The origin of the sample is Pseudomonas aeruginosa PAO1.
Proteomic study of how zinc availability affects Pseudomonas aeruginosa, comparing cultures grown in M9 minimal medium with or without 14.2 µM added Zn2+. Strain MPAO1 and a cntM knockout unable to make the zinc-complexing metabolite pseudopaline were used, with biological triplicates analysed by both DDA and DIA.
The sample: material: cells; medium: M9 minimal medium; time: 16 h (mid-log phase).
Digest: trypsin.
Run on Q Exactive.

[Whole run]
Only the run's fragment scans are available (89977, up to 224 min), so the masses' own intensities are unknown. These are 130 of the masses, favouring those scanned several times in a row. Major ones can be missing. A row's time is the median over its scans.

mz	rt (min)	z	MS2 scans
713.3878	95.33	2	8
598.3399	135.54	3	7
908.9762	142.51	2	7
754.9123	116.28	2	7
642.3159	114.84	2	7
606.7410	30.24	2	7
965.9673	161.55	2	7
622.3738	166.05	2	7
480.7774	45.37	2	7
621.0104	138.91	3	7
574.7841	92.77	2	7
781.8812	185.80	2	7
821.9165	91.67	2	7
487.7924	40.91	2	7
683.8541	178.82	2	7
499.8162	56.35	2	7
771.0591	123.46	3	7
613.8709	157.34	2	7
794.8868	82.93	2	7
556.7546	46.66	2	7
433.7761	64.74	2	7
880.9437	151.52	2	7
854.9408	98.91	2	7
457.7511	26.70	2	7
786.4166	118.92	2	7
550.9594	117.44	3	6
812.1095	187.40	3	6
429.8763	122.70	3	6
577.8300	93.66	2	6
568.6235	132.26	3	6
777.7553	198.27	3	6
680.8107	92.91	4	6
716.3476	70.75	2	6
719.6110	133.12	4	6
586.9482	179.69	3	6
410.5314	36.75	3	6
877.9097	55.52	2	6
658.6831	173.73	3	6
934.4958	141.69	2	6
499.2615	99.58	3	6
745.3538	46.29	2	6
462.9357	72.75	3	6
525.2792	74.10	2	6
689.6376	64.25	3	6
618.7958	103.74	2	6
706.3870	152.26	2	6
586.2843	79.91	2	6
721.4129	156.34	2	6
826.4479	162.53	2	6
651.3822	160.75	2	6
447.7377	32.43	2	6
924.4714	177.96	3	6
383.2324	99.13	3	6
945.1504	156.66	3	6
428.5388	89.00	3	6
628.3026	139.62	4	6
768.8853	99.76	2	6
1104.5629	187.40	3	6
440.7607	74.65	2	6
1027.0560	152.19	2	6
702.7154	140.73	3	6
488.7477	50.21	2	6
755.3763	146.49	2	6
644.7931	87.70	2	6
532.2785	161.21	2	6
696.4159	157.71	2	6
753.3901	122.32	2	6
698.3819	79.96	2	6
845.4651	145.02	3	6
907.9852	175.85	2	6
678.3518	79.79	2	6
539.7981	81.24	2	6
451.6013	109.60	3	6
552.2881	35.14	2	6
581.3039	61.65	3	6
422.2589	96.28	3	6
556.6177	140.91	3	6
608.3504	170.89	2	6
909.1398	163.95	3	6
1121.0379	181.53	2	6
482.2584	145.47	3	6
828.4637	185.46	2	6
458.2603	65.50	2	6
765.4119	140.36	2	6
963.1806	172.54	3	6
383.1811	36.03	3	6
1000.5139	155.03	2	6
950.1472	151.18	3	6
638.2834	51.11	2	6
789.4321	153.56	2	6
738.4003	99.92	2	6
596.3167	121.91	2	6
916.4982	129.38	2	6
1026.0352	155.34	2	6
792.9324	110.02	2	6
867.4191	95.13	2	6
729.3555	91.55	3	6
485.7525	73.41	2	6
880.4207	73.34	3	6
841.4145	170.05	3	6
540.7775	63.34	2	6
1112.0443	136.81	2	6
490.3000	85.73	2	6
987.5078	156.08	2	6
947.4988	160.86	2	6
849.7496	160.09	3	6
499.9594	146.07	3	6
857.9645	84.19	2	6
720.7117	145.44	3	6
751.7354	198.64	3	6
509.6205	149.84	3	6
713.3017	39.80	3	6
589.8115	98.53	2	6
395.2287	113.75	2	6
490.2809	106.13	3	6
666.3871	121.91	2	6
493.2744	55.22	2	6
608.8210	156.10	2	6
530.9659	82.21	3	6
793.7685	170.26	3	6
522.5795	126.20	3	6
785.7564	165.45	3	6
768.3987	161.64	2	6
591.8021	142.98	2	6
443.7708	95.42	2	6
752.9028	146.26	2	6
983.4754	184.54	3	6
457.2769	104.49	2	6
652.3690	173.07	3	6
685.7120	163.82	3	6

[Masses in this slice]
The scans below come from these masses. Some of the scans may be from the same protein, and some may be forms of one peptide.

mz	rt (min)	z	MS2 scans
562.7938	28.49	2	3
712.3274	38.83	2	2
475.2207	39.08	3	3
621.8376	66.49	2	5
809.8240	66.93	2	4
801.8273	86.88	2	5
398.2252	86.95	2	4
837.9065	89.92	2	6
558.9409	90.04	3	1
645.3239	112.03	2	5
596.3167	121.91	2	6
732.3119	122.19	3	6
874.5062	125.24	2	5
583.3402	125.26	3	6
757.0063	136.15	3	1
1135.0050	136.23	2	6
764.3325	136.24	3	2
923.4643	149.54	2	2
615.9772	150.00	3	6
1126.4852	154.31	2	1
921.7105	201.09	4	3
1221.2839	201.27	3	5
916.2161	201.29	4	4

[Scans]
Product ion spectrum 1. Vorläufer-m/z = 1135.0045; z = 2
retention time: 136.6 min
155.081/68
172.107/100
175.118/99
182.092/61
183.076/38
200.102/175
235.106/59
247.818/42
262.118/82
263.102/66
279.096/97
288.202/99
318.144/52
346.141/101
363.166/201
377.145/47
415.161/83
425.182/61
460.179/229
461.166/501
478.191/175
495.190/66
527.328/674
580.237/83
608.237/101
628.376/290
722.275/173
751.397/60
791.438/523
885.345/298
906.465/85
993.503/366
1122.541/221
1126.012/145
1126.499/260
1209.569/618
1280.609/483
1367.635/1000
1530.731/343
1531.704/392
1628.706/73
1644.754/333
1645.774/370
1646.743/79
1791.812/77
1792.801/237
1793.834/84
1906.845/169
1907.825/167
Top candidate: QAYDFNYSASESDYTPAALR
Assignment confidence: 0.99
Annotated peaks:
175.118,y1 +R
288.202,y2 +L
527.328,y5 +PAA
628.376,y6 +T
791.438,y7 +Y
906.465,y8 +D
993.503,y9 +S
1122.541,y10 +E
1209.569,y11 +S
1280.609,y12 +A
1367.635,y13 +S
1644.754,y15 +NY
1791.812,y16 +F
1906.845,y17 +D
200.102,b2 +QA
363.166,b3 +Y
478.191,b4 +D
182.092,b2-H2O
183.076,b2-NH3
346.141,b3-NH3
460.179,b4-H2O
461.166,b4-NH3
608.237,b5-NH3
722.275,b6-NH3
885.345,b7-NH3
172.107,a2
1126.499,prec-NH3^2+
235.106,internal-AY
262.118,internal-FN
263.102,internal-DF
279.096,internal-YD
377.145,internal-DFN
425.182,internal-FNY

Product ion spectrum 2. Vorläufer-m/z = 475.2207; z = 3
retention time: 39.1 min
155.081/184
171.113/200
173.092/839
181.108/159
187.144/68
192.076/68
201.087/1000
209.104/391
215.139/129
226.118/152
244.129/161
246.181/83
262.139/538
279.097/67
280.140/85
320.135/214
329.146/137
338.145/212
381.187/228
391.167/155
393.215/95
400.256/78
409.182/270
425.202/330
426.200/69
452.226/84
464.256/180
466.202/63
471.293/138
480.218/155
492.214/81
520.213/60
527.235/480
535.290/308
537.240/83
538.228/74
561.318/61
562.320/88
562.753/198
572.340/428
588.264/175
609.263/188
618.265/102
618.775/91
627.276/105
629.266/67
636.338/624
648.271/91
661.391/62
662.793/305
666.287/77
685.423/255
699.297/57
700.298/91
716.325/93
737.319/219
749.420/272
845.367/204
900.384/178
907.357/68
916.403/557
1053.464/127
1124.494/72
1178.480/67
Top candidate: VAEAHAEQYYDK
Assignment confidence: 0.99
Annotated peaks:
262.139,y2 +DK
425.202,y3 +Y
588.264,y4 +Y
716.325,y5 +Q
845.367,y6 +E
916.403,y7 +A
1053.464,y8 +H
527.235,y8^2+
1124.494,y9 +A
562.753,y9^2+
627.276,y10^2+ +E
662.793,y11^2+ +A
171.113,b2 +VA
244.129,y2-H2O
699.297,y5-NH3
618.265,y10-H2O^2+
280.140,internal-AHA
320.135,internal-EAH-H2O
329.146,internal-AEQ
338.145,internal-EAH
409.182,internal-AEAH
466.202,internal-HAEQ
Another precursor seems to contribute: AEITAAM[Oxidation]VK, 2+, precursor 475.25. Ions: b2 201.087, y2 246.181, y3 393.215, y4 464.256, y5 535.290, y6 636.338, y7 749.420

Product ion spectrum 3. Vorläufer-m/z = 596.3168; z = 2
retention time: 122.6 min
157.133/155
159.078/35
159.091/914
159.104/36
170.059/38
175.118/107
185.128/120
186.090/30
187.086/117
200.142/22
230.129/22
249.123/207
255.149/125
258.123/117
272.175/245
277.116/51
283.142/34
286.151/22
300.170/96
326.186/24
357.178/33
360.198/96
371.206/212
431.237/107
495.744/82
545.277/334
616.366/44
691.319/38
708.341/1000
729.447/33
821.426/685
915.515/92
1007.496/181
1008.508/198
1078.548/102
Top candidate: LAWLYNAGQR
Assignment confidence: 0.99
Annotated peaks:
175.118,y1 +R
360.198,y3 +GQ
431.237,y4 +A
545.277,y5 +N
708.341,y6 +Y
821.426,y7 +L
1007.496,y8 +W
1078.548,y9 +A
185.128,b2 +LA
371.206,b3 +W
286.151,y2-NH3
691.319,y6-NH3
495.744,y8-NH3^2+
157.133,a2
230.129,internal-AW-CO
258.123,internal-AW
272.175,internal-WL-CO
300.170,internal-WL
159.091,W immonium
1008.508,y8 M+1

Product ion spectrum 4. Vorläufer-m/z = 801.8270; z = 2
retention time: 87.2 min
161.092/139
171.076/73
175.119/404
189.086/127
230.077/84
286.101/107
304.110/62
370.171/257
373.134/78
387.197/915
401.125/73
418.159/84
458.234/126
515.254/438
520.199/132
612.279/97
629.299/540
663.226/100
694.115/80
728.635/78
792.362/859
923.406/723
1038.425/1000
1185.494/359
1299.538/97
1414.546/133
Top candidate: TSDNFDMYNGAPDR
Assignment confidence: 0.99
Annotated peaks:
175.119,y1 +R
387.197,y3 +PD
458.234,y4 +A
515.254,y5 +G
629.299,y6 +N
792.362,y7 +Y
923.406,y8 +M
1038.425,y9 +D
1185.494,y10 +F
1299.538,y11 +N
1414.546,y12 +D
189.086,b2 +TS
304.110,b3 +D
418.159,b4 +N
370.171,y3-NH3
612.279,y6-NH3
171.076,b2-H2O
286.101,b3-H2O
401.125,b4-NH3
663.226,b6-NH3
161.092,a2
230.077,internal-DN

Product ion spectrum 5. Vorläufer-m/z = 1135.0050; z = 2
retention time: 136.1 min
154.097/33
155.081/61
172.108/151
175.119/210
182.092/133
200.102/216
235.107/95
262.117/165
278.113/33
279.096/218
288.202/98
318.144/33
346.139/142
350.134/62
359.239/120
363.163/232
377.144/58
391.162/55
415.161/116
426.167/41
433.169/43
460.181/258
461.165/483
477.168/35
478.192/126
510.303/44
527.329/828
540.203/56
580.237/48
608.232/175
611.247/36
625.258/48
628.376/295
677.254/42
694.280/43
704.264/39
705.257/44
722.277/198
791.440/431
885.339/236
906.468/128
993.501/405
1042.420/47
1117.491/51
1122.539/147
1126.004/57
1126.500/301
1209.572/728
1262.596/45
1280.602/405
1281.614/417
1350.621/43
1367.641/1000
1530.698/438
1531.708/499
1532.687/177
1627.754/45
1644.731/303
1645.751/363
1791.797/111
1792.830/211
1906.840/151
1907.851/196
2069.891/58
The same precursor as scan 1. The peaks in common include that scan's y8, y9, y10, y11, y12, y13, y15 and y17.
Top candidate: QAYDFNYSASESDYTPAALR
Assignment confidence: 0.99
Annotated peaks:
175.119,y1 +R
288.202,y2 +L
359.239,y3 +A
527.329,y5 +PA
628.376,y6 +T
791.440,y7 +Y
906.468,y8 +D
993.501,y9 +S
1122.539,y10 +E
1209.572,y11 +S
1280.602,y12 +A
1367.641,y13 +S
1530.698,y14 +Y
1644.731,y15 +N
1906.840,y17 +DF
2069.891,y18 +Y
200.102,b2 +QA
363.163,b3 +Y
478.192,b4 +D
625.258,b5 +F
510.303,y5-NH3
1262.596,y12-H2O
1350.621,y13-NH3
182.092,b2-H2O
346.139,b3-NH3
460.181,b4-H2O
461.165,b4-NH3
608.232,b5-NH3
722.277,b6-NH3
885.339,b7-NH3
1042.420,b9-H2O
172.108,a2
1126.004,prec-H2O^2+
1126.500,prec-NH3^2+
235.107,internal-AY
262.117,internal-FN
278.113,internal-NY
279.096,internal-YD
350.134,internal-AYD
377.144,internal-DFN
426.167,internal-YDF
1281.614,y12 M+1
1531.708,y14 M+1
1907.851,y17 M+1

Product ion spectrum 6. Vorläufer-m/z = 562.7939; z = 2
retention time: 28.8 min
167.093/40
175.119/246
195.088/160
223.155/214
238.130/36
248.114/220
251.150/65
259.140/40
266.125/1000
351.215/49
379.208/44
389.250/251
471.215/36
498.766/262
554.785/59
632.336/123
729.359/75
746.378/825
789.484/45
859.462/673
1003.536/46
Top candidate: AGHINQDLTR
Assignment confidence: 0.99
Annotated peaks:
175.119,y1 +R
389.250,y3 +LT
632.336,y5 +QD
746.378,y6 +N
859.462,y7 +I
498.766,y8^2+ +H
266.125,b3 +AGH
379.208,b4 +I
259.140,y2-NH3
729.359,y6-NH3
248.114,b3-H2O
238.130,a3
351.215,a4
167.093,internal-GH-CO
195.088,internal-GH
223.155,internal-HI-CO
251.150,internal-HI

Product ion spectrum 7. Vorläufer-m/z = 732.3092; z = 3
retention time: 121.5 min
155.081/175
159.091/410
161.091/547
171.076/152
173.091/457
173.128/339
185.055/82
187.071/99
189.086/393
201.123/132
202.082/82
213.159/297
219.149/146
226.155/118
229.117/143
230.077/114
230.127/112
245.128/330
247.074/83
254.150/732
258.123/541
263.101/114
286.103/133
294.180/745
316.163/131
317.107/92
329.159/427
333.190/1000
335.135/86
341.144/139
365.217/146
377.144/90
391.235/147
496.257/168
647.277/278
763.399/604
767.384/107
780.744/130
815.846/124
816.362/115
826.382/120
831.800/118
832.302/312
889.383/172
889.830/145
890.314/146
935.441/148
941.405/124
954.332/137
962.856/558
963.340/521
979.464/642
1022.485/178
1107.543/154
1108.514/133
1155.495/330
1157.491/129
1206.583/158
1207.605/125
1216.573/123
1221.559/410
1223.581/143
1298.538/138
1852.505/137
Relative to scan 4, the neutral mass is about 592.27 Da heavier. The peaks in common include that scan's b2. Moved by the same mass: that scan's y1 to 767.384 (y5 here), y3 to 979.464 (y7 here), y6 to 1221.559 (y10 here).
Top candidate: TSDNFDMYNGAPDRYDWK
Assignment confidence: 0.90
Annotated peaks:
333.190,y2 +WK
767.384,y5 +RYD
979.464,y7 +PD
1221.559,y10 +NGA
815.846,y13^2+ +DMY
889.383,y14^2+ +F
189.086,b2 +TS
316.163,y2-NH3
171.076,b2-H2O
286.103,b3-H2O
161.091,a2
317.107,internal-SDN
335.135,internal-YNG
341.144,internal-GAPD
377.144,internal-DNF
647.277,internal-PDRYD
159.091,W immonium

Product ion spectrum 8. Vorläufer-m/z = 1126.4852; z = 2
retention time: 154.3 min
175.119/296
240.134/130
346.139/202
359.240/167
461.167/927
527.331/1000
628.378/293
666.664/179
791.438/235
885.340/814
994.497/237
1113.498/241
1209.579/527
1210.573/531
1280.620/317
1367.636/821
Against scan 1, the neutral mass is about 17.04 Da lighter. Recurring here: that scan's y1, y5, y6, y7, y11, y12 and y13.
Top candidate: [Gln->pyro-Glu]-QAYDFNYSASESDYTPAALR
Assignment confidence: 0.90
Annotated peaks:
175.119,y1 +R
359.240,y3 +AL
527.331,y5 +PA
628.378,y6 +T
791.438,y7 +Y
1209.579,y11
1280.620,y12 +A
1367.636,y13 +S
346.139,b3 +[Gln->pyro-Glu]-QAY
461.167,b4 +D
885.340,b7 +FNY
240.134,internal-PAA
1210.573,y11 M+1

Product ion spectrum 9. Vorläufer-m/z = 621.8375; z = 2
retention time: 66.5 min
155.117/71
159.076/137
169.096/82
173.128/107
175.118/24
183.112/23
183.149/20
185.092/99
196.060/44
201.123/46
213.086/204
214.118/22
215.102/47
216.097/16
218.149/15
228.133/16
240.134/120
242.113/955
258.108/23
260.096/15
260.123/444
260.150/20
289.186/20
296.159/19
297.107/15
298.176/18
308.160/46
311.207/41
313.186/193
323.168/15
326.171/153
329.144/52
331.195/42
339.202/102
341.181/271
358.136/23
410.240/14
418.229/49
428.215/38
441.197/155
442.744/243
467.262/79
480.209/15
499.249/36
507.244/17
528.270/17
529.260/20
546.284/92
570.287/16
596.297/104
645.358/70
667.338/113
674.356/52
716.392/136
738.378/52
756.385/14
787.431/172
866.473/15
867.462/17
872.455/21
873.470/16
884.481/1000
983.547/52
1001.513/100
Top candidate: SATVPAAVQEAAK
Assignment confidence: 0.99
Annotated peaks:
218.149,y2 +AK
289.186,y3 +A
418.229,y4 +E
546.284,y5 +Q
645.358,y6 +V
716.392,y7 +A
787.431,y8 +A
884.481,y9 +P
442.744,y9^2+
983.547,y10 +V
159.076,b2 +SA
260.123,b3 +T
201.123,y2-NH3
529.260,y5-NH3
866.473,y9-H2O
867.462,y9-NH3
242.113,b3-H2O
341.181,b4-H2O
169.096,internal-PA
228.133,internal-VQ
240.134,internal-PAA
258.108,internal-QE
298.176,internal-TVP
329.144,internal-QEA
339.202,internal-VPAA
428.215,internal-AVQE
467.262,internal-PAAVQ

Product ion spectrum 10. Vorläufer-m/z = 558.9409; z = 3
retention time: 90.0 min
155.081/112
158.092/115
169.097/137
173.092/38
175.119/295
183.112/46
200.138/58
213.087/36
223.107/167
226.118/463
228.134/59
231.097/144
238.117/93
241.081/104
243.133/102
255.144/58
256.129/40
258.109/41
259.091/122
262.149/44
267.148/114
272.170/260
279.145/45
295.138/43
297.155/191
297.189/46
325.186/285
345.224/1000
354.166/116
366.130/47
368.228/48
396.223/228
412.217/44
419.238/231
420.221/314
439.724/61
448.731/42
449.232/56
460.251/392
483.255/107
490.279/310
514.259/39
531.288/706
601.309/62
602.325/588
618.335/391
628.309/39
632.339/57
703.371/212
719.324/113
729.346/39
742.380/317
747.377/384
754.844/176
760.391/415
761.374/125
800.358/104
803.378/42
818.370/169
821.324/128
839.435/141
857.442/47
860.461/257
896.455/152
Top candidate: APQVSYDGPGTAADGLR
Assignment confidence: 0.99
Annotated peaks:
175.119,y1 +R
345.224,y3 +GL
460.251,y4 +D
531.288,y5 +A
602.325,y6 +A
703.371,y7 +T
760.391,y8 +G
857.442,y9 +P
169.097,b2 +AP
297.155,b3 +Q
396.223,b4 +V
483.255,b5 +S
818.370,b8 +YDG
158.092,y1-NH3
514.259,y5-NH3
742.380,y8-H2O
839.435,y9-H2O
420.221,y9-H2O^2+
896.455,y10-H2O
448.731,y10-H2O^2+
279.145,b3-H2O
628.309,b6-H2O
800.358,b8-H2O
368.228,a4
155.081,internal-GP
173.092,internal-TA
200.138,internal-QV-CO
226.118,internal-PQ
228.134,internal-QV
238.117,internal-PGT-H2O
256.129,internal-PGT
258.109,internal-AAD
325.186,internal-PQV
366.130,internal-SYD
412.217,internal-PQVS
Another precursor seems to contribute: EELEQAFPR, 2+, precursor 559.78. Ions: b2 259.091, y2 272.170, y3 419.238, y4 490.279, y5 618.335, y6 747.377, y7 860.461

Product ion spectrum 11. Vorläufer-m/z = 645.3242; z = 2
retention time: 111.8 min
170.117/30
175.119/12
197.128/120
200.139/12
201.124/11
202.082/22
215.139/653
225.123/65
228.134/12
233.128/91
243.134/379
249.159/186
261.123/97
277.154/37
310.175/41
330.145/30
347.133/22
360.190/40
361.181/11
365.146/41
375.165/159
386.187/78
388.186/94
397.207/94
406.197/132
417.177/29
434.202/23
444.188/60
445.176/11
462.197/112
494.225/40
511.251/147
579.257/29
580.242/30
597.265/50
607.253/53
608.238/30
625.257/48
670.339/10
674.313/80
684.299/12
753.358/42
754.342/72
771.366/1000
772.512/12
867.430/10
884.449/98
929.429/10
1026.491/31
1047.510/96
Top candidate: EIYIPYNSYK
Assignment confidence: 0.99
Annotated peaks:
310.175,y2 +YK
397.207,y3 +S
511.251,y4 +N
674.313,y5 +Y
771.366,y6 +P
386.187,y6^2+
884.449,y7 +I
1047.510,y8 +Y
243.134,b2 +EI
406.197,b3 +Y
494.225,y4-NH3
753.358,y6-H2O
754.342,y6-NH3
867.430,y7-NH3
225.123,b2-H2O
388.186,b3-H2O
215.139,a2
202.082,internal-NS
233.128,internal-PY-CO
249.159,internal-IY-CO
261.123,internal-PY
277.154,internal-IY
347.133,internal-YNS-H2O
365.146,internal-YNS
375.165,internal-PYN
462.197,internal-PYNS
625.257,internal-PYNSY

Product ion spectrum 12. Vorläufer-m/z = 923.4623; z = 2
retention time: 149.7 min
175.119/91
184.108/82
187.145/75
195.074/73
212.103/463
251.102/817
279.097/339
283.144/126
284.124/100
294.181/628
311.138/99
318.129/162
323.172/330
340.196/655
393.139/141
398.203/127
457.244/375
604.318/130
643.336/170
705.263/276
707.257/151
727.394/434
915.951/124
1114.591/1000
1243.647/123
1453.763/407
Top candidate: DYNPNKPSNVLFYFK
Assignment confidence: 0.90
Annotated peaks:
294.181,y2 +FK
457.244,y3 +Y
604.318,y4 +F
1114.591,y9
727.394,y12^2+ +PNK
279.097,b2 +DY
393.139,b3 +N
251.102,a2
184.108,internal-NP-CO
212.103,internal-NP
283.144,internal-FY-CO
311.138,internal-FY
340.196,internal-PNK
398.203,internal-PSNV

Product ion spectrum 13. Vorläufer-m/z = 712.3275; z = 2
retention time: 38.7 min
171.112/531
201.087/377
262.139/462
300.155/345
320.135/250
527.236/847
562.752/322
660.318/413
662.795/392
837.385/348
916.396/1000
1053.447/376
Same neutral mass as scan 2, at another charge and at about the same time. The peaks in common include scan 2's b2, y2, y7, y8, y8^2+, y9^2+ and y11^2+.
Top candidate: VAEAHAEQYYDK
Assignment confidence: 0.99
Annotated peaks:
262.139,y2 +DK
916.396,y7
1053.447,y8 +H
527.236,y8^2+
562.752,y9^2+ +A
662.795,y11^2+ +AE
171.112,b2 +VA
300.155,b3 +E
201.087,internal-AE

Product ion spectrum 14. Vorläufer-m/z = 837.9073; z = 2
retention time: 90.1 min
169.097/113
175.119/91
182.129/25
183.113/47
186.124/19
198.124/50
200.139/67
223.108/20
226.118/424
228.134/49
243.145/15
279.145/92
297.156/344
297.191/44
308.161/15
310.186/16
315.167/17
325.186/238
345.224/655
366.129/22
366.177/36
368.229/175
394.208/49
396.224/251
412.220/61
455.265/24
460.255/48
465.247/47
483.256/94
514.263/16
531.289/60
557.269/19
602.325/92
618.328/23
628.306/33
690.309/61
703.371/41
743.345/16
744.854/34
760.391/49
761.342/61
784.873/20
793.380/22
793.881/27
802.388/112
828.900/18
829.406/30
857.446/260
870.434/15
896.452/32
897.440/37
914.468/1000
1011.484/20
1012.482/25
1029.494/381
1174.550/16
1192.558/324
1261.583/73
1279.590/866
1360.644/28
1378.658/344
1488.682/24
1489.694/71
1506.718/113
Same neutral mass as scan 10, at another charge and at about the same time. Shared peaks include scan 10's y1, y3, y4, y5, y6, y7, y8 and y9.
Top candidate: APQVSYDGPGTAADGLR
Assignment confidence: 0.99
Annotated peaks:
175.119,y1 +R
345.224,y3 +GL
460.255,y4 +D
531.289,y5 +A
602.325,y6 +A
703.371,y7 +T
760.391,y8 +G
857.446,y9 +P
914.468,y10 +G
1029.494,y11 +D
1192.558,y12 +Y
1279.590,y13 +S
1378.658,y14 +V
1506.718,y15 +Q
802.388,y16^2+ +P
169.097,b2 +AP
297.156,b3 +Q
396.224,b4 +V
483.256,b5 +S
761.342,b7 +YD
514.263,y5-NH3
896.452,y10-H2O
897.440,y10-NH3
1011.484,y11-H2O
1174.550,y12-H2O
1261.583,y13-H2O
1360.644,y14-H2O
1489.694,y15-NH3
744.854,y15-H2O^2+
793.380,y16-H2O^2+
793.881,y16-NH3^2+
279.145,b3-H2O
465.247,b5-H2O
628.306,b6-H2O
368.229,a4
828.900,prec-H2O^2+
198.124,internal-PQ-CO
200.139,internal-QV-CO
226.118,internal-PQ
228.134,internal-QV
315.167,internal-QVS
325.186,internal-PQV
366.129,internal-SYD
412.220,internal-PQVS
690.309,internal-PQVSYD
829.406,prec-H2O^2+ M+1
1012.482,y11-H2O M+1

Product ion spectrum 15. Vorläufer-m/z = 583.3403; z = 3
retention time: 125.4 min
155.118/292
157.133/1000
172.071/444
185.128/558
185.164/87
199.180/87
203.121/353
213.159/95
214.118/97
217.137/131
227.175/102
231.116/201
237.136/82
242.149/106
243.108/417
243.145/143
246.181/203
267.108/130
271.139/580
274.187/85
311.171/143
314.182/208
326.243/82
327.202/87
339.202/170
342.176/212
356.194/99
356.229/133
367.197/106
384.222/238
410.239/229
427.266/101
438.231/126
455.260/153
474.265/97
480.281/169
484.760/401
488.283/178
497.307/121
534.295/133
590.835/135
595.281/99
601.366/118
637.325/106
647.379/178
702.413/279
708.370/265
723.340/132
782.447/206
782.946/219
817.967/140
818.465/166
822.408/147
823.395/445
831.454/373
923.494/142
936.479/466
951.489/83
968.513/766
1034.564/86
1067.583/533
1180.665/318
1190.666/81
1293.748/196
Top candidate: LAGNVLLVHETLNQVK
Assignment confidence: 0.99
Annotated peaks:
246.181,y2 +VK
488.283,y4 +NQ
601.366,y5 +L
702.413,y6 +T
831.454,y7 +E
968.513,y8 +H
484.760,y8^2+
1067.583,y9 +V
534.295,y9^2+
1180.665,y10 +L
590.835,y10^2+
1293.748,y11 +L
647.379,y11^2+
782.447,y14^2+ +GNV
817.967,y15^2+ +A
185.128,b2 +LA
242.149,b3 +G
356.194,b4 +N
455.260,b5 +V
356.229,y3-H2O
951.489,y8-NH3
438.231,b5-NH3
157.133,a2
427.266,a5
172.071,internal-GN
185.164,internal-VL-CO
199.180,internal-LL-CO
213.159,internal-VL
214.118,internal-NV
227.175,internal-LL
237.136,internal-VH
243.108,internal-NQ
267.108,internal-HE
271.139,internal-GNV
326.243,internal-VLL
327.202,internal-NVL
342.176,internal-NQV
384.222,internal-GNVL
782.946,y14^2+ M+1
818.465,y15^2+ M+1

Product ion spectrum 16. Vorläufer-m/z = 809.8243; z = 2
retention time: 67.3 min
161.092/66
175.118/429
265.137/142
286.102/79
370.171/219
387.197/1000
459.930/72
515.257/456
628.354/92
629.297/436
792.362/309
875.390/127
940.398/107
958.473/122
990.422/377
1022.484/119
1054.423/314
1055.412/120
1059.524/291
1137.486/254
Compared with scan 4, this peptide measures about 15.99 Da heavier. Recurring here: scan 4's y1, y3, y5, y6 and y7. Shifted by that mass: that scan's y9 to 1054.423.
Top candidate: TSDNFDM[Oxidation]YNGAPDR
Assignment confidence: 0.90
Annotated peaks:
175.118,y1 +R
387.197,y3 +PD
515.257,y5 +GA
629.297,y6 +N
792.362,y7 +Y
1054.423,y9 +DM[Oxidation]
370.171,y3-NH3
990.422,y9-CH4SO
1137.486,y10-CH4SO
286.102,b3-H2O
161.092,a2

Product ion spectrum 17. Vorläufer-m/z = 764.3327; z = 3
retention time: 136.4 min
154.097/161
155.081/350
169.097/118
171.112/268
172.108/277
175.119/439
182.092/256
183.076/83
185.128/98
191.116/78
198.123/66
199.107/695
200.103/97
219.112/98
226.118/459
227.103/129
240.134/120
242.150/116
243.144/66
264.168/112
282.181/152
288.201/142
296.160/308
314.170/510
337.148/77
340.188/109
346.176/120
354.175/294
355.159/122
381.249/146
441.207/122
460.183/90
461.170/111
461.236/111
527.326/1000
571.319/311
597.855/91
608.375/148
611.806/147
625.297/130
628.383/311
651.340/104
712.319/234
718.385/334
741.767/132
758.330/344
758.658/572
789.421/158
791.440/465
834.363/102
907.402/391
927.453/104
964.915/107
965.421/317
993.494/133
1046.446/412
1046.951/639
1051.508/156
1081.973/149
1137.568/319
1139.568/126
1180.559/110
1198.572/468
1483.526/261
Relative to scan 5, the neutral mass is about 21.98 Da heavier. Recurring here: that scan's b2, y1, y2, y5, y6, y7 and y9.
Top candidate: QAYDFNYSASESDYTPAALR + a sodium ion in place of a proton (+21.982 Da) (site open)
Assignment confidence: 0.90
Annotated peaks:
175.119,y1 +R
288.201,y2 +L
527.326,y5 +PAA
264.168,y5^2+
628.383,y6 +T
791.440,y7 +Y
993.494,y9 +SD
907.402,y16^2+
964.915,y17^2+ +D
1046.446,y18^2+ +Y
1081.973,y19^2+ +A
200.103,b2 +QA
182.092,b2-H2O
183.076,b2-NH3
460.183,b4-H2O
461.170,b4-NH3
1483.526,b13-NH3
172.108,a2
758.330,prec-H2O^3+
758.658,prec-NH3^3+
240.134,internal-PAA
1046.951,y18^2+ M+1

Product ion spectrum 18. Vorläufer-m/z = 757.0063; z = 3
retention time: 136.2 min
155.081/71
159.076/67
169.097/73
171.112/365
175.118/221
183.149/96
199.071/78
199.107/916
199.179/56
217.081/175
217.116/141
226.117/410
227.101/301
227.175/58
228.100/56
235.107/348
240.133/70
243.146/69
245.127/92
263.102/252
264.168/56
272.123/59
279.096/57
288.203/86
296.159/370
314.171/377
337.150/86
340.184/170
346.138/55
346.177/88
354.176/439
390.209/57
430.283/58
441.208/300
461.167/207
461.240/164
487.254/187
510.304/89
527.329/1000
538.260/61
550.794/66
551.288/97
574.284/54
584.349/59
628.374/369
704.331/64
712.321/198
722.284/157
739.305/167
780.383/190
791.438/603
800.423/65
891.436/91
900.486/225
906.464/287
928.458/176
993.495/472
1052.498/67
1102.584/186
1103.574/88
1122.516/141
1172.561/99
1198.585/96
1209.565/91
The same neutral mass as scan 5, in a different charge state and at about the same time. Shared peaks include scan 5's y1, y2, y5, y6, y7, y8, y9 and y11.
Top candidate: QAYDFNYSASESDYTPAALR
Assignment confidence: 0.99
Annotated peaks:
175.118,y1 +R
288.203,y2 +L
430.283,y4 +AA
527.329,y5 +P
264.168,y5^2+
628.374,y6 +T
791.438,y7 +Y
906.464,y8 +D
993.495,y9 +S
1209.565,y11 +SE
739.305,b6
510.304,y5-NH3
346.138,b3-NH3
461.167,b4-NH3
722.284,b6-NH3
240.133,internal-PAA
Another precursor seems to contribute: AAEPQQSPIEFPTP, 2+, precursor 756.37. Ions: y2 217.116, b3 272.123, y3 314.171, y4 461.240, b7 712.321

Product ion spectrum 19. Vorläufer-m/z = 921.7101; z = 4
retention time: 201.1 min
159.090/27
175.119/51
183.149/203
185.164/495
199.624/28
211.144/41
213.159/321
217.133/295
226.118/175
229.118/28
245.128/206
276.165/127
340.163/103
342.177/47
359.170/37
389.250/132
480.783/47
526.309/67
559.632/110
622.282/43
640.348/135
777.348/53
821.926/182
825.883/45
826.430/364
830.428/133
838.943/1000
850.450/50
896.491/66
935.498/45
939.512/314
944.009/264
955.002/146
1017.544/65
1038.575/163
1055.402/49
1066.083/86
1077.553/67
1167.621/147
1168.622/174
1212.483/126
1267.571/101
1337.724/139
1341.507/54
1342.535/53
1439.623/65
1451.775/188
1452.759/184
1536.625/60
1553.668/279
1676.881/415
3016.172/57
Top candidate: LVEGGNGLENFDTANPFPIPQNGLEVIWNHITR with a sodium ion in place of a proton (+21.982 Da); the site is not settled
Assignment confidence: 0.90
Annotated peaks:
175.119,y1 +R
276.165,y2 +T
389.250,y3 +I
526.309,y4 +H
640.348,y5 +N
826.430,y6 +W
939.512,y7 +I
1038.575,y8 +V
1167.621,y9 +E
1337.724,y11 +GL
1451.775,y12 +N
1676.881,y14 +PQ
838.943,y14^2+
559.632,y14^3+
944.009,y16^2+ +PI
1017.544,y17^2+ +F
1066.083,y18^2+ +P
213.159,b2 +LV
1267.571,b12
1439.623,b14 +TA
1553.668,b15 +N
830.428,y14-NH3^2+
935.498,y16-NH3^2+
185.164,a2
183.149,internal-PI-CO
211.144,internal-PI
217.133,internal-PF-CO
226.118,internal-PQ
229.118,internal-EV
245.128,internal-PF
340.163,internal-PQN
342.177,internal-GNGL
359.170,internal-NPF
159.090,W immonium
1168.622,y9 M+1

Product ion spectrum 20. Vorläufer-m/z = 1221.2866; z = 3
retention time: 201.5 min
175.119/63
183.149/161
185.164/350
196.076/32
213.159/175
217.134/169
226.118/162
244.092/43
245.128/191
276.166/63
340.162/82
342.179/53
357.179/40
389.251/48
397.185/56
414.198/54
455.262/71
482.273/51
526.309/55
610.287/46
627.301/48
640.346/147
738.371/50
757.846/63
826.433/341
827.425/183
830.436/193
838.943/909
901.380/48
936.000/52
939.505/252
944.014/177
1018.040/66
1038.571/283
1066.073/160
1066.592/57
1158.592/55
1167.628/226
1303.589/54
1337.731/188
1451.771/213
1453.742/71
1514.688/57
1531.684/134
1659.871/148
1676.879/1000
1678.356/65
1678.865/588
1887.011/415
Against scan 19, this peptide measures about 21.97 Da lighter. Shared peaks include that scan's y8, y9, y11, y12, y14, y14^2+, y16^2+ and y18^2+. Shifted by that mass: that scan's b15 to 1531.684.
Top candidate: LVEGGNGLENFDTANPFPIPQNGLEVIWNHITR
Assignment confidence: 0.99
Annotated peaks:
175.119,y1 +R
276.166,y2 +T
389.251,y3 +I
526.309,y4 +H
640.346,y5 +N
826.433,y6 +W
939.505,y7 +I
1038.571,y8 +V
1167.628,y9 +E
1337.731,y11 +GL
1451.771,y12 +N
1676.879,y14 +PQ
838.943,y14^2+
1887.011,y16 +PI
944.014,y16^2+
1066.073,y18^2+ +PF
213.159,b2 +LV
627.301,b7
1531.684,b15
1659.871,y14-NH3
830.436,y14-NH3^2+
610.287,b7-NH3
1514.688,b15-NH3
185.164,a2
217.134,internal-PF-CO
226.118,internal-PQ
244.092,internal-EN
245.128,internal-PF
340.162,internal-PQN
342.179,internal-PFP
397.185,internal-PQNG
414.198,internal-NGLE
455.262,internal-PFPI

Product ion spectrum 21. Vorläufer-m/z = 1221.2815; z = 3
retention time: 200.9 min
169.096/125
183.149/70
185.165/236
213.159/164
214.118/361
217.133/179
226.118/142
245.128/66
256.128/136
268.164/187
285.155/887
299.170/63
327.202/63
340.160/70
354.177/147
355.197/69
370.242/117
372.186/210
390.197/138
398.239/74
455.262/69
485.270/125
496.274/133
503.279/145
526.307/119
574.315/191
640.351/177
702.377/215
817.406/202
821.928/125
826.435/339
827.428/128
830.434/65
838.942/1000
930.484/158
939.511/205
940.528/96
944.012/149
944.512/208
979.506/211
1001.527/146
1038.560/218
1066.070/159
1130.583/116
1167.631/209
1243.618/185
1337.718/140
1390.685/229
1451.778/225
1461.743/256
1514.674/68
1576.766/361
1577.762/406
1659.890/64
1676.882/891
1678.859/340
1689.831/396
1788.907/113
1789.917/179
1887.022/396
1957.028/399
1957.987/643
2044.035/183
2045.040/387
Same precursor as scan 20. The peaks in common include that scan's y9, y11, y12, y14, y14^2+, y16, y16^2+ and y18^2+.
Top candidate: LVEGGNGLENFDTANPFPIPQNGLEVIWNHITR
Assignment confidence: 0.90
Annotated peaks:
526.307,y4
640.351,y5 +N
826.435,y6 +W
939.511,y7 +I
1167.631,y9 +EV
1337.718,y11 +GL
1451.778,y12 +N
1676.882,y14 +PQ
838.942,y14^2+
1887.022,y16 +PI
944.012,y16^2+
1066.070,y18^2+ +PF
1461.743,y25^2+
213.159,b2 +LV
830.434,y14-NH3^2+
1514.674,b15-NH3
185.165,a2
340.160,internal-PQN
455.262,internal-PFPI
944.512,y16^2+ M+1
Another precursor seems to contribute: VNAISPAVIDAFNQALDQALQDK, 2+, precursor 1221.14. Ions: b2 214.118, b3 285.155, y3 390.197, b4 398.239, b5 485.270, y4 503.279, y5 574.315, y6 702.377, y7 817.406, y8 930.484, y9 1001.527, y11 1243.618, y12 1390.685, y15 1689.831, y16 1788.907, y19 2044.035

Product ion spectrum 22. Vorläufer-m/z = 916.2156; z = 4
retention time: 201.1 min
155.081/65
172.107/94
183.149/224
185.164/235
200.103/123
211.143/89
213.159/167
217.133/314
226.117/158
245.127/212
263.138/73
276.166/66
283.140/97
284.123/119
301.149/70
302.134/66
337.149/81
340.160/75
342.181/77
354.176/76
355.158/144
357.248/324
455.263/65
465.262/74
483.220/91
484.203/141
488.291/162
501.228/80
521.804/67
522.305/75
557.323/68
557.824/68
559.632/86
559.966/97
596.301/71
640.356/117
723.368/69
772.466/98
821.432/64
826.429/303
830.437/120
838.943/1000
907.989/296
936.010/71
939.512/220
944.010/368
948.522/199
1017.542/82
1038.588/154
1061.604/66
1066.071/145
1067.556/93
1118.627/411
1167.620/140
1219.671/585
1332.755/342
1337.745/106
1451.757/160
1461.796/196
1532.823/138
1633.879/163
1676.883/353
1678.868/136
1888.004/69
Same neutral mass as scan 20, at another charge and at about the same time. The peaks in common include that scan's y7, y8, y9, y12, y14, y14^2+, y16^2+ and y18^2+.
Top candidate: LVEGGNGLENFDTANPFPIPQNGLEVIWNHITR
Assignment confidence: 0.90
Annotated peaks:
276.166,y2 +TR
640.356,y5 +NHI
826.429,y6 +W
939.512,y7 +I
1038.588,y8 +V
1167.620,y9 +E
1451.757,y12 +NGL
1676.883,y14 +PQ
838.943,y14^2+
559.632,y14^3+
944.010,y16^2+ +PI
1017.542,y17^2+ +F
1066.071,y18^2+ +P
213.159,b2 +LV
830.437,y14-NH3^2+
723.368,b8-NH3
185.164,a2
283.140,internal-ANP
340.160,internal-PQN
342.181,internal-PFP
455.263,internal-PFPI
559.966,y14^3+ M+1

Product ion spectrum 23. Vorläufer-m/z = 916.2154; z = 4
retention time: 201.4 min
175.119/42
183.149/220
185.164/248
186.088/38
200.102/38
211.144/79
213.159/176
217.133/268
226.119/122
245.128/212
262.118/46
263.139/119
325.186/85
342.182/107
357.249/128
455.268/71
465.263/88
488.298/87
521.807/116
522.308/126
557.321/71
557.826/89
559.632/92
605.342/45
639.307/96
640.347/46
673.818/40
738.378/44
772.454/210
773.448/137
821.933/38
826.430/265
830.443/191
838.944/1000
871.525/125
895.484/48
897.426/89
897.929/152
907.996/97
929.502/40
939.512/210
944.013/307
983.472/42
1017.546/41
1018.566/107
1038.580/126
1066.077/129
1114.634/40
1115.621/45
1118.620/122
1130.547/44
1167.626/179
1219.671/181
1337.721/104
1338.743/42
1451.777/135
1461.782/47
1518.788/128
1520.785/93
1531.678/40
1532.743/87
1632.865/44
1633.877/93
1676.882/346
Same precursor as scan 22 and at about the same time. Shared peaks include scan 22's y9, y12, y14, y14^2+, y14^3+, y16^2+, y17^2+ and y18^2+.
Top candidate: LVEGGNGLENFDTANPFPIPQNGLEVIWNHITR
Assignment confidence: 0.99
Annotated peaks:
175.119,y1 +R
640.347,y5
826.430,y6 +W
939.512,y7 +I
1038.580,y8 +V
1167.626,y9 +E
1337.721,y11 +GL
1451.777,y12 +N
1676.882,y14 +PQ
838.944,y14^2+
559.632,y14^3+
895.484,y15^2+ +I
944.013,y16^2+ +P
1017.546,y17^2+ +F
1066.077,y18^2+ +P
213.159,b2 +LV
983.472,b10
1130.547,b11 +F
1531.678,b15
830.443,y14-NH3^2+
185.164,a2
183.149,internal-PI-CO
186.088,internal-AN
211.144,internal-PI
217.133,internal-PF-CO
226.119,internal-PQ
245.128,internal-PF
262.118,internal-NF
342.182,internal-PFP
639.307,internal-PQNGLE

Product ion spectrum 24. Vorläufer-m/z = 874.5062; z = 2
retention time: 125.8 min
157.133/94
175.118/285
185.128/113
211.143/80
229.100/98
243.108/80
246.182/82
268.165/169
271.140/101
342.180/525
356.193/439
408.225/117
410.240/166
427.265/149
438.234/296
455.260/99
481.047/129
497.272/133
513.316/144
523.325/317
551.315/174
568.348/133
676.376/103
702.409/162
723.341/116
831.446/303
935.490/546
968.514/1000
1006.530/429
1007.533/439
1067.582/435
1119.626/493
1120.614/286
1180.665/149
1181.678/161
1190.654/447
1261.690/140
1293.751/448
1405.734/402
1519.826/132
The same neutral mass as scan 15, at another charge and at about the same time. Shared peaks include scan 15's b4, b5, y2, y6, y8, y9, y10 and y11.
Top candidate: LAGNVLLVHETLNQVK
Assignment confidence: 0.99
Annotated peaks:
246.182,y2 +VK
702.409,y6
968.514,y8 +HE
1067.582,y9 +V
1180.665,y10 +L
1293.751,y11 +L
185.128,b2 +LA
356.193,b4 +GN
455.260,b5 +V
568.348,b6 +L
438.234,b5-NH3
551.315,b6-NH3
157.133,a2
427.265,a5
243.108,internal-AGN
271.140,internal-GNV
1181.678,y10 M+1
Another precursor seems to contribute: MPLGSAALAGTTYPIQR, 2+, precursor 873.96. Ions: y1 175.118, b2 229.100, y4 513.316, y5 676.376, y8 935.490, y9 1006.530, y11 1190.654, y12 1261.690, y14 1405.734

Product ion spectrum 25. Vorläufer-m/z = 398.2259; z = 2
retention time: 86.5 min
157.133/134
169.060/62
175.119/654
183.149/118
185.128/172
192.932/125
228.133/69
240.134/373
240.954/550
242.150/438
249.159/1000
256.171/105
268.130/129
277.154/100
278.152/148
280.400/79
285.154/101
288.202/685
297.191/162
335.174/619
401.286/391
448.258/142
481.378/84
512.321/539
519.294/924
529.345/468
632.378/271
Top candidate: YLALGMK
Assignment confidence: 0.99
Annotated peaks:
278.152,y2 +MK
335.174,y3 +G
448.258,y4 +L
519.294,y5 +A
632.378,y6 +L
277.154,b2 +YL
249.159,a2
242.150,internal-ALG

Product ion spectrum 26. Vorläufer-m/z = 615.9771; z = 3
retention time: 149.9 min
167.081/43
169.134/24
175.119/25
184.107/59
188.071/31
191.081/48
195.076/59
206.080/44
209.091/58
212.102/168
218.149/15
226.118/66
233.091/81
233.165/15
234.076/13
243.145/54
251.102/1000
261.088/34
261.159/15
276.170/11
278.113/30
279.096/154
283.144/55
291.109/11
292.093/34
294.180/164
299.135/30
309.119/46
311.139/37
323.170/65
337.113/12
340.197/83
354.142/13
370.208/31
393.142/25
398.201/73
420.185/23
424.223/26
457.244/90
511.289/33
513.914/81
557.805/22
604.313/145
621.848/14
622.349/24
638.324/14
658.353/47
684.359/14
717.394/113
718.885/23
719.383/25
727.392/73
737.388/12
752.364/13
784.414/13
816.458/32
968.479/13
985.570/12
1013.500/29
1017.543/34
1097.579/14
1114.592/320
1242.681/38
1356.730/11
Same neutral mass as scan 12, in a different charge state and at about the same time. The peaks in common include that scan's b2, b3, y2, y3, y4, y9 and y12^2+.
Top candidate: DYNPNKPSNVLFYFK
Assignment confidence: 0.99
Annotated peaks:
294.180,y2 +FK
457.244,y3 +Y
604.313,y4 +F
717.394,y5 +L
816.458,y6 +V
1017.543,y8 +SN
1114.592,y9 +P
557.805,y9^2+
1242.681,y10 +K
621.848,y10^2+
1356.730,y11 +N
727.392,y12^2+ +P
784.414,y13^2+ +N
279.096,b2 +DY
393.142,b3 +N
276.170,y2-H2O
1097.579,y9-NH3
718.885,y12-NH3^2+
261.088,b2-H2O
251.102,a2
184.107,internal-NP-CO
212.102,internal-NP
233.165,internal-LF-CO
243.145,internal-NK
261.159,internal-LF
278.113,internal-YN
283.144,internal-FY-CO
299.135,internal-PSN
311.139,internal-FY
340.197,internal-PNK
398.201,internal-PSNV
424.223,internal-LFY
511.289,internal-PSNVL
638.324,internal-PNKPSN
658.353,internal-PSNVLF
719.383,y12-NH3^2+ M+1

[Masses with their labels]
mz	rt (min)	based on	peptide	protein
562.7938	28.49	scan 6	AGHINQDLTR	PA3922
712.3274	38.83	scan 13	VAEAHAEQYYDK	PA3922
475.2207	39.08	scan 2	VAEAHAEQYYDK	PA3922
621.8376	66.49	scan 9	SATVPAAVQEAAK	PA3922
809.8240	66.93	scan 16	TSDNFDM[Oxidation]YNGAPDR	PA3922
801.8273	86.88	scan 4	TSDNFDMYNGAPDR	PA3922
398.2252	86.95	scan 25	YLALGMK	PA3922
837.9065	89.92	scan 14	APQVSYDGPGTAADGLR	PA3922
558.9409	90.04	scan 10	APQVSYDGPGTAADGLR	PA3922
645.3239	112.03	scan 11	EIYIPYNSYK	PA3922
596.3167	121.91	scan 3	LAWLYNAGQR	PA3922
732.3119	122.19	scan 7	TSDNFDMYNGAPDRYDWK	PA3922
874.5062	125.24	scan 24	LAGNVLLVHETLNQVK	PA3922
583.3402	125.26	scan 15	LAGNVLLVHETLNQVK	PA3922
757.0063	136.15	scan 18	QAYDFNYSASESDYTPAALR	PA3922
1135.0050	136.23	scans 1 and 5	QAYDFNYSASESDYTPAALR	PA3922
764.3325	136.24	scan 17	QAYDFNYSASESDYTPAALR + a sodium ion in place of a proton (+21.982 Da) (site open)	PA3922
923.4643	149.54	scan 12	DYNPNKPSNVLFYFK	PA3922
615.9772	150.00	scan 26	DYNPNKPSNVLFYFK	PA3922
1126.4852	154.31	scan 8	[Gln->pyro-Glu]-QAYDFNYSASESDYTPAALR	PA3922
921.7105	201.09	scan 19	LVEGGNGLENFDTANPFPIPQNGLEVIWNHITR with a sodium ion in place of a proton (+21.982 Da) (unlocalised)	PA3922
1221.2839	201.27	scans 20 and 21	LVEGGNGLENFDTANPFPIPQNGLEVIWNHITR	PA3922
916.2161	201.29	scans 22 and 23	LVEGGNGLENFDTANPFPIPQNGLEVIWNHITR	PA3922

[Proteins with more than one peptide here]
- Scans 1, 2, 3, 4, 5, 6, 7, 8, 9, 10, 11, 12, 13, 14, 15, 16, 17, 18, 19, 20, 21, 22, 23, 24, 25 and 26: 13 peptides of Uncharacterized protein PA3922 (PA3922, Q9HX91). These scans cover residues 123-135, 143-175, 213-227, 236-251, 255-264, 269-303, 309-318, 332-341, 391-402, 420-426 and 431-450 of its 455 residues.